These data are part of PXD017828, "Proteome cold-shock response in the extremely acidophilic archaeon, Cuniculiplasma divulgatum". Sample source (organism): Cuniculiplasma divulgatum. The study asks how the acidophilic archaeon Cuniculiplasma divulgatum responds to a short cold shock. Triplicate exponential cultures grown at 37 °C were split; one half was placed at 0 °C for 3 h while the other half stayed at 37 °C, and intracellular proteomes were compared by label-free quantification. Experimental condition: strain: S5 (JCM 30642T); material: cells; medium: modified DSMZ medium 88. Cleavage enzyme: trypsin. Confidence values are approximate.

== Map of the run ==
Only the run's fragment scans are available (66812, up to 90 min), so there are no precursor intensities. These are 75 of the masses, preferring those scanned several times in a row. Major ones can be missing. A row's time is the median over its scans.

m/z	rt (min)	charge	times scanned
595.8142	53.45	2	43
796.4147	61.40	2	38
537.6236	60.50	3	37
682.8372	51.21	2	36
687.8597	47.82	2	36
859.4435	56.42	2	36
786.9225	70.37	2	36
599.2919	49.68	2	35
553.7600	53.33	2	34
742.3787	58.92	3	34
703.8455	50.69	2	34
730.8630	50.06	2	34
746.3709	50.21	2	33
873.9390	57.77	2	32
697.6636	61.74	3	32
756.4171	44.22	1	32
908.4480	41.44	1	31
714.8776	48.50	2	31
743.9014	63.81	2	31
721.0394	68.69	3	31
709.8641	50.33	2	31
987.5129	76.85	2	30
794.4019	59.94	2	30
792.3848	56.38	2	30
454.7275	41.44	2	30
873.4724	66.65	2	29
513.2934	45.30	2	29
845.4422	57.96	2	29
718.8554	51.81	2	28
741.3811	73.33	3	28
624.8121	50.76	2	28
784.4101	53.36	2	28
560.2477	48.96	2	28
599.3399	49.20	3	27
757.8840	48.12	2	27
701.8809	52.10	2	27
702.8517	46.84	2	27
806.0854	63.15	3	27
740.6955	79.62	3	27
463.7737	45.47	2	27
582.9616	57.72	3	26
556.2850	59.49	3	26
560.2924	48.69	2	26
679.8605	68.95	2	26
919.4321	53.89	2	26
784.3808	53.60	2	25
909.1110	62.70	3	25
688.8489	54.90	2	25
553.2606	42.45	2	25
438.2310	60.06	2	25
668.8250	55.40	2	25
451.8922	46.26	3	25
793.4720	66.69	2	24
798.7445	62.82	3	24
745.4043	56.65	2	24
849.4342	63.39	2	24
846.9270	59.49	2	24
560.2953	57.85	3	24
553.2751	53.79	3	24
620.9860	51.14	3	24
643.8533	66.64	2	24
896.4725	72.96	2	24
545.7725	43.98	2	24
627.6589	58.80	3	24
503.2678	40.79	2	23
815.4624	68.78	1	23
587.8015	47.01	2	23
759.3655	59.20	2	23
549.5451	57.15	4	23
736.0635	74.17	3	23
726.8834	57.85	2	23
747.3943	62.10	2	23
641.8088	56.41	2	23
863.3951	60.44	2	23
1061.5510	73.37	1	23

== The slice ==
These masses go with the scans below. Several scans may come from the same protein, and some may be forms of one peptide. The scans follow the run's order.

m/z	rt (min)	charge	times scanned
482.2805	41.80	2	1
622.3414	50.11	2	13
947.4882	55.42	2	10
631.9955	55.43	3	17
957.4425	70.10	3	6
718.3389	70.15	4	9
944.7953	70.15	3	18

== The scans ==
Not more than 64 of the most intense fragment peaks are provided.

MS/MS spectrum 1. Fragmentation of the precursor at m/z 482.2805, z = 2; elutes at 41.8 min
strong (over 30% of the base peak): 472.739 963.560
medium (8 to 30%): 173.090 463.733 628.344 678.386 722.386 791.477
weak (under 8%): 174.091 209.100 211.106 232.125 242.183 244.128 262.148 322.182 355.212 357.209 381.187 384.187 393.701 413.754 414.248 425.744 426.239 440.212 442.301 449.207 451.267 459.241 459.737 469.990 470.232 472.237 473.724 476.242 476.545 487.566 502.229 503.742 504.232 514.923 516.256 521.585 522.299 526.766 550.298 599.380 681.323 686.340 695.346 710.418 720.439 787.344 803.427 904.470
Suggested sequence: IKDIIHAPG - confident
Assigned peaks: [(173.09, "y2+"), (244.13, "y3+"), (381.19, "y4+"), (722.39, "y7+"), (425.74, "y8++"), (242.18, "b2+"), (357.21, "b3+"), (720.44, "b6+"), (791.48, "b7+"), (963.56, "precursor+")]

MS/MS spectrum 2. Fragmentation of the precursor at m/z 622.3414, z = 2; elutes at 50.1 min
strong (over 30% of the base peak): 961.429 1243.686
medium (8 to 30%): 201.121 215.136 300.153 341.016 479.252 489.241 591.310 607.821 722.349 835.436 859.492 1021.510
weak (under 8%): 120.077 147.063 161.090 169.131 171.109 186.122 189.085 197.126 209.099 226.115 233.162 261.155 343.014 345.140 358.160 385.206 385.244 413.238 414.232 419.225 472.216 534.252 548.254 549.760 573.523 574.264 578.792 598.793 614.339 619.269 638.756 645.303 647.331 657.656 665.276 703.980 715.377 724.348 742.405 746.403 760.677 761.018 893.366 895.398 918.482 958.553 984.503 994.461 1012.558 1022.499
Suggested sequence: TSPVLVLDGTNK - probable
Assigned peaks: [(261.16, "y2+"), (419.23, "y4+"), (534.25, "y5+"), (647.33, "y6+"), (746.40, "y7+"), (859.49, "y8+"), (958.55, "y9+"), (189.09, "b2+"), (385.21, "b4+"), (161.09, "a2+"), (1243.69, "precursor+")]

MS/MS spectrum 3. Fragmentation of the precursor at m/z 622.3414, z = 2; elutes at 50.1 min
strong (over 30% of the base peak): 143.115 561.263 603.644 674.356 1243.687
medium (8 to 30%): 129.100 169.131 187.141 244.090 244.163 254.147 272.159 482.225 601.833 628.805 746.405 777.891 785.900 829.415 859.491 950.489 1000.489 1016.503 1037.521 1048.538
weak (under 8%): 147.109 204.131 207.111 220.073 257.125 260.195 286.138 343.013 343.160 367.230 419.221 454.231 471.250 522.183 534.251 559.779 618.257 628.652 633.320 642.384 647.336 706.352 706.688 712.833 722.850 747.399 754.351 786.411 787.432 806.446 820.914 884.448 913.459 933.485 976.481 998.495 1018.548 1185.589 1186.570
Same precursor as scan 2 and at about the same time. The peaks in common include that scan's y4+, y5+, y6+, y7+ and y8+.
Suggested sequence: TSPVLVLDGTNK - probable
Assigned peaks: [(419.22, "y4+"), (534.25, "y5+"), (647.34, "y6+"), (746.41, "y7+"), (859.49, "y8+"), (286.14, "b3+"), (1243.69, "precursor+")]

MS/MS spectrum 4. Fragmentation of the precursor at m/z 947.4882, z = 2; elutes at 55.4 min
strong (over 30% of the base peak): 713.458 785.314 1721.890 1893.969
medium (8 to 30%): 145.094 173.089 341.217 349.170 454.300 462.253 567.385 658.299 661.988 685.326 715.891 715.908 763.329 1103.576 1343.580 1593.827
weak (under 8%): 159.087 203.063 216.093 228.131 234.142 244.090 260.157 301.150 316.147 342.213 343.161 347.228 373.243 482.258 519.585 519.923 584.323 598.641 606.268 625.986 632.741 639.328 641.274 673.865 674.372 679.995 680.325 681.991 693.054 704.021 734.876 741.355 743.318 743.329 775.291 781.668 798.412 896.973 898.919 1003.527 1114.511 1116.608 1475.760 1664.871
Suggested sequence: TAGAYSQVISHGEFVSIK - probable
Assigned peaks: [(347.23, "y3+"), (1003.53, "y9+"), (1116.61, "y10+"), (715.89, "y13++"), (1593.83, "y14+"), (1664.87, "y15+"), (1721.89, "y16+"), (896.97, "y17++"), (173.09, "b2+"), (301.15, "b4+"), (1893.97, "precursor+")]

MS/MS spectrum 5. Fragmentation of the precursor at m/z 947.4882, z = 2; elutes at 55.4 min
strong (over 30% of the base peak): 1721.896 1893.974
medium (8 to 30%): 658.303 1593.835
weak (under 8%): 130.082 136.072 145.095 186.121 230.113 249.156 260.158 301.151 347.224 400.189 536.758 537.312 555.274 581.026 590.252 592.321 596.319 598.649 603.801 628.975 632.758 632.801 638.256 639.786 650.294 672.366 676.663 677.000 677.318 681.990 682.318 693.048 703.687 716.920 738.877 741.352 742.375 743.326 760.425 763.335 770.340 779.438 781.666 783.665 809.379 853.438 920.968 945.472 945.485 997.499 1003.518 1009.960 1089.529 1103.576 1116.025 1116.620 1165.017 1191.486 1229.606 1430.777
Same precursor as scan 4 and at about the same time. Recurring here: scan 4's b4+, y3+, y9+, y10+, y14+ and y16+.
Suggested sequence: TAGAYSQVISHGEFVSIK - confident
Assigned peaks: [(347.22, "y3+"), (779.44, "y7+"), (1003.52, "y9+"), (1116.62, "y10+"), (672.37, "y12++"), (1430.78, "y13+"), (1593.84, "y14+"), (1721.90, "y16+"), (230.11, "b3+"), (301.15, "b4+"), (809.38, "b16-NH3++"), (145.10, "a2+"), (1893.97, "precursor+")]

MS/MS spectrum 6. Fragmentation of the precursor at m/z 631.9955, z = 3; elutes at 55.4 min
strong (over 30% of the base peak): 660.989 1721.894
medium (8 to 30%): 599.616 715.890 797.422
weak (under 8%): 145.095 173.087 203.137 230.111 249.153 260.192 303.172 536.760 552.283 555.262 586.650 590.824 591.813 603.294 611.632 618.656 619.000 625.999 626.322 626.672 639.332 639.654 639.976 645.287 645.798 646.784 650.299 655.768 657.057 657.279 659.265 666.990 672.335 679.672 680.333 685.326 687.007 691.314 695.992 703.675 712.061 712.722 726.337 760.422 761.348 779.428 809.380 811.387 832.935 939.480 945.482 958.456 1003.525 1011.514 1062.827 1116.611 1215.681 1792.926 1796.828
Same neutral mass as scan 4, at another charge and at about the same time. Recurring here: that scan's y9+, y10+, y13++ and y16+.
Suggested sequence: TAGAYSQVISHGEFVSIK - confident
Assigned peaks: [(779.43, "y7+"), (1003.53, "y9+"), (1116.61, "y10+"), (1215.68, "y11+"), (715.89, "y13++"), (797.42, "y14++"), (832.94, "y15++"), (1721.89, "y16+"), (1792.93, "y17+"), (761.35, "b8-NH3+"), (809.38, "b16-NH3++"), (626.00, "precursor-H2O+++"), (626.32, "precursor-NH3+++")]

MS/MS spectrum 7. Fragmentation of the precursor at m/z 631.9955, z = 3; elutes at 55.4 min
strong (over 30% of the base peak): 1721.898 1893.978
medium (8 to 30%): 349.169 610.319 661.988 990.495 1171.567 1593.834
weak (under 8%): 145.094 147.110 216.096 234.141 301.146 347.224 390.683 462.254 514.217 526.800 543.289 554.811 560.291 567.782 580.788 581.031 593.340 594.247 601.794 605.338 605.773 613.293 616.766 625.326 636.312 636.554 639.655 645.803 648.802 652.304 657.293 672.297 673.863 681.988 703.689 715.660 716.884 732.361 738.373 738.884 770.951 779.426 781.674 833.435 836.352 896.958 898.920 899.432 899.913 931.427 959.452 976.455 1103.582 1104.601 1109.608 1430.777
Same neutral mass as scan 4, in a different charge state and at about the same time. Recurring here: scan 4's b4+, y3+, y14+, y16+ and y17++.
Suggested sequence: TAGAYSQVISHGEFVSIK - probable
Assigned peaks: [(147.11, "y1+"), (347.22, "y3+"), (779.43, "y7+"), (1430.78, "y13+"), (1593.83, "y14+"), (1721.90, "y16+"), (896.96, "y17++"), (301.15, "b4+"), (145.09, "a2+")]

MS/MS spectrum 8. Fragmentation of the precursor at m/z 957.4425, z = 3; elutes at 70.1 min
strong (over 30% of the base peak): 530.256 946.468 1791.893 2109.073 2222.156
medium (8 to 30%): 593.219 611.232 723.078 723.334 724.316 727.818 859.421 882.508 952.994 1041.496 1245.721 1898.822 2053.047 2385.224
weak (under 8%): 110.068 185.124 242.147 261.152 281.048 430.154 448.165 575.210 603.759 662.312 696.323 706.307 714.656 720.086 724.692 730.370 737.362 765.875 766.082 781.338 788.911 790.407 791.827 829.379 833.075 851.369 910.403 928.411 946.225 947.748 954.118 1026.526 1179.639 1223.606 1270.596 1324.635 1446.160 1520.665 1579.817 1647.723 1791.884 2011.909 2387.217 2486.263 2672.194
Suggested sequence: SGDSTYLGFIPDGSLVHNIETVPGDGGK plus a calcium ion in place of two protons (+37.947 Da), site not determined - possible
Assigned peaks: [(261.15, "y3+"), (530.26, "y6+"), (730.37, "y8+"), (859.42, "y9+"), (1223.61, "y12+"), (1579.82, "y16+"), (790.41, "y16++"), (448.17, "b5+"), (611.23, "b6+"), (724.32, "b7+"), (781.34, "b8+"), (928.41, "b9+"), (1041.50, "b10+"), (1647.72, "b16+"), (1898.82, "b18+"), (2011.91, "b19+"), (430.15, "b5-H2O+"), (593.22, "b6-H2O+"), (706.31, "b7-H2O+"), (910.40, "b9-H2O+"), (696.32, "a7+")]

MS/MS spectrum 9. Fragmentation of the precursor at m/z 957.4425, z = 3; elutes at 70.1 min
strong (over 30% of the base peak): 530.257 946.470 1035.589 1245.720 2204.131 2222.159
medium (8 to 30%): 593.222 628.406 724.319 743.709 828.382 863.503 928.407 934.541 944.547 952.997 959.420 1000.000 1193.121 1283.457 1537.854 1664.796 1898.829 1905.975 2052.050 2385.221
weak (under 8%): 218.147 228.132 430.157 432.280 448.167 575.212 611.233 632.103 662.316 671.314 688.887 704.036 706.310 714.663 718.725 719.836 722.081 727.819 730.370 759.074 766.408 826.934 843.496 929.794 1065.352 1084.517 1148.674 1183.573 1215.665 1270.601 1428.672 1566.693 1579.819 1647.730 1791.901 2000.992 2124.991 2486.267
Suggested sequence: SGDSTYLGFIPDGSLVHNIETVPGDGGK with a calcium ion in place of two protons (+37.947 Da) (unlocalised) - possible
Assigned peaks: [(530.26, "y6+"), (730.37, "y8+"), (1579.82, "y16+"), (1791.90, "y18+"), (953.00, "y19++"), (2052.05, "y20+"), (2222.16, "y22+"), (2385.22, "y23+"), (1193.12, "y23++"), (2486.27, "y24+"), (1647.73, "b16+"), (1898.83, "b18+"), (2204.13, "y22-H2O+")]

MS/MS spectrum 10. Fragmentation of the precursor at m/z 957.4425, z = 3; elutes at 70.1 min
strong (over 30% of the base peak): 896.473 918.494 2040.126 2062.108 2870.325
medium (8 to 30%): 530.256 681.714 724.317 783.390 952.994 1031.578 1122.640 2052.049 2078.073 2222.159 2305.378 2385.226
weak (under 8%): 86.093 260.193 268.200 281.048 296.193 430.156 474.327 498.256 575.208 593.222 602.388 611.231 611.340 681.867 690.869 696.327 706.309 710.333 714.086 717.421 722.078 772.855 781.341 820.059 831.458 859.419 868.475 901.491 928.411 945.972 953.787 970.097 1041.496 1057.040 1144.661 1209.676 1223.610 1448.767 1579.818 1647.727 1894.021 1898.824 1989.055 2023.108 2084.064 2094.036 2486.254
Suggested sequence: SGDSTYLGFIPDGSLVHNIETVPGDGGK with a calcium ion in place of two protons (+37.947 Da) (unlocalised) - possible
Assigned peaks: [(530.26, "y6+"), (859.42, "y9+"), (1223.61, "y12+"), (1579.82, "y16+"), (611.23, "b6+"), (724.32, "b7+"), (781.34, "b8+"), (928.41, "b9+"), (1041.50, "b10+"), (1647.73, "b16+"), (1898.82, "b18+"), (430.16, "b5-H2O+"), (593.22, "b6-H2O+"), (706.31, "b7-H2O+"), (696.33, "a7+"), (2870.33, "precursor+")]

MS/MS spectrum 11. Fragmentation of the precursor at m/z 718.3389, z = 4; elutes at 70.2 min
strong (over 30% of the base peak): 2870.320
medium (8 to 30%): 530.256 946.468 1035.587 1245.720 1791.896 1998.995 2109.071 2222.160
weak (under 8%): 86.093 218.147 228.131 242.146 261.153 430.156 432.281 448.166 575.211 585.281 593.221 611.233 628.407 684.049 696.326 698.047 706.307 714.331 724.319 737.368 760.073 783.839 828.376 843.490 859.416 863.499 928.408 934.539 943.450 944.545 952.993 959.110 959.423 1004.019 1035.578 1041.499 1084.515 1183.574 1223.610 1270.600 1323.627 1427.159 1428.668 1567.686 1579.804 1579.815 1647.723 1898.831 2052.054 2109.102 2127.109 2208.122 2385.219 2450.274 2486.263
Suggested sequence: SGDSTYLGFIPDGSLVHNIETVPGDGGK with a potassium ion in place of a proton (+37.956 Da) (unlocalised) - possible
Assigned peaks: [(261.15, "y3+"), (530.26, "y6+"), (859.42, "y9+"), (1223.61, "y12+"), (1579.80, "y16+"), (1791.90, "y18+"), (952.99, "y19++"), (2052.05, "y20+"), (2109.07, "y21+"), (2222.16, "y22+"), (2385.22, "y23+"), (2486.26, "y24+"), (1647.72, "b16+"), (1898.83, "b18+"), (2870.32, "precursor+")]

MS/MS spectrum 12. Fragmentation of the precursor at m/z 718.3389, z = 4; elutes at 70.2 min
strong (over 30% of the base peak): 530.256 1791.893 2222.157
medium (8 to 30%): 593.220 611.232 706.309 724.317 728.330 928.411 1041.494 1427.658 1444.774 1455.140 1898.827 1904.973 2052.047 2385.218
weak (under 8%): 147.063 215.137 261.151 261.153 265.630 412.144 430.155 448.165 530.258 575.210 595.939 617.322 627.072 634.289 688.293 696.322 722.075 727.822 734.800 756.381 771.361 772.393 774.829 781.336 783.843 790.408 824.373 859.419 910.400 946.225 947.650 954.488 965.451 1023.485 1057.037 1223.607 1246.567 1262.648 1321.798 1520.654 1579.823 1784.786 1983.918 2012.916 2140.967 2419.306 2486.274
Suggested sequence: SGDSTYLGFIPDGSLVHNIETVPGDGGK and a potassium ion in place of a proton (+37.956 Da), position not fixed by the fragments - probable
Assigned peaks: [(261.15, "y3+"), (530.26, "y6+"), (265.63, "y6++"), (859.42, "y9+"), (1223.61, "y12+"), (1579.82, "y16+"), (790.41, "y16++"), (1791.89, "y18+"), (1904.97, "y19+"), (2052.05, "y20+"), (2222.16, "y22+"), (2385.22, "y23+"), (2486.27, "y24+"), (1784.79, "b17+"), (1898.83, "b18+"), (2140.97, "b20+"), (954.49, "y10-H2O+")]

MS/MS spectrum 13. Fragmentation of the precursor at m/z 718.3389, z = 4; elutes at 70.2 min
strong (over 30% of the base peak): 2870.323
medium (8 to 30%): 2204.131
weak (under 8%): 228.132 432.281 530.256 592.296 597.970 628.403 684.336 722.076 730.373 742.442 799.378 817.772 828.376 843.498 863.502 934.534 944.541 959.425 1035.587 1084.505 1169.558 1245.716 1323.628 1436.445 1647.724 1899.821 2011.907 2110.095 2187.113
Suggested sequence: SGDSTYLGFIPDGSLVHNIETVPGDGGK plus a potassium ion in place of a proton (+37.956 Da), site not determined - possible
Assigned peaks: [(530.26, "y6+"), (730.37, "y8+"), (1647.72, "b16+"), (2011.91, "b19+"), (2870.32, "precursor+")]

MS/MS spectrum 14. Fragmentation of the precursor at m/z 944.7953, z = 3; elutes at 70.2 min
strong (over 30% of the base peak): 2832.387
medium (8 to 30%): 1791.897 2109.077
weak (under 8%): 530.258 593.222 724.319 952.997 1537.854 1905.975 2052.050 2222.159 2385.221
Against scan 12, this peptide measures about 37.96 Da lighter. Recurring here: scan 12's y6+, y18+, y20+, y22+ and y23+.
Suggested sequence: SGDSTYLGFIPDGSLVHNIETVPGDGGK - probable
Assigned peaks: [(530.26, "y6+"), (1791.90, "y18+"), (953.00, "y19++"), (2052.05, "y20+"), (2109.08, "y21+"), (2222.16, "y22+"), (2385.22, "y23+"), (724.32, "b7+"), (593.22, "b6-H2O+"), (2832.39, "precursor+")]

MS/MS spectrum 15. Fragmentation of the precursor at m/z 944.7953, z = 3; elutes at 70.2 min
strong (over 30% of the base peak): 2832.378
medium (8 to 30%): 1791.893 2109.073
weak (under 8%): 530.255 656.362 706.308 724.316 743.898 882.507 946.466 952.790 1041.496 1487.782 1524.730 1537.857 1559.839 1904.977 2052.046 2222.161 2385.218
Same precursor as scan 14 and at about the same time. Shared peaks include scan 14's b7+, y6+, y18+, y20+, y21+, y22+ and y23+.
Suggested sequence: SGDSTYLGFIPDGSLVHNIETVPGDGGK - probable
Assigned peaks: [(530.26, "y6+"), (1791.89, "y18+"), (1904.98, "y19+"), (2052.05, "y20+"), (2109.07, "y21+"), (2222.16, "y22+"), (2385.22, "y23+"), (724.32, "b7+"), (1041.50, "b10+"), (706.31, "b7-H2O+"), (2832.38, "precursor+")]

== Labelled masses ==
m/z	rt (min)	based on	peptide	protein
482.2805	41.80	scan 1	IKDIIHAPG	50S ribosomal protein L2 (A0A1N5W034)
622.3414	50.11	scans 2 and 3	TSPVLVLDGTNK	50S ribosomal protein L2 (A0A1N5W034)
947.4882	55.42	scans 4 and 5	TAGAYSQVISHGEFVSIK	50S ribosomal protein L2 (A0A1N5W034)
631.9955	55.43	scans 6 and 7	TAGAYSQVISHGEFVSIK	50S ribosomal protein L2 (A0A1N5W034)
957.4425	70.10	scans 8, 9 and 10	SGDSTYLGFIPDGSLVHNIETVPGDGGK plus a calcium ion in place of two protons (+37.947 Da), site not determined (only a guess)	50S ribosomal protein L2 (A0A1N5W034), if the peptide is right
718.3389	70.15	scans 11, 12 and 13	SGDSTYLGFIPDGSLVHNIETVPGDGGK and a potassium ion in place of a proton (+37.956 Da), position not fixed by the fragments	50S ribosomal protein L2 (A0A1N5W034)
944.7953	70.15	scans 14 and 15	SGDSTYLGFIPDGSLVHNIETVPGDGGK	50S ribosomal protein L2 (A0A1N5W034)

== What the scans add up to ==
- Scans 1, 2, 3, 4, 5, 6, 7, 12, 14 and 15: 4 peptides of 50S ribosomal protein L2 (CPM_1567, A0A1N5W034). These scans cover residues 38-46, 48-59, 86-113 and 117-134 of its 231 residues. Scans 8, 9, 10, 11 and 13 may belong here too.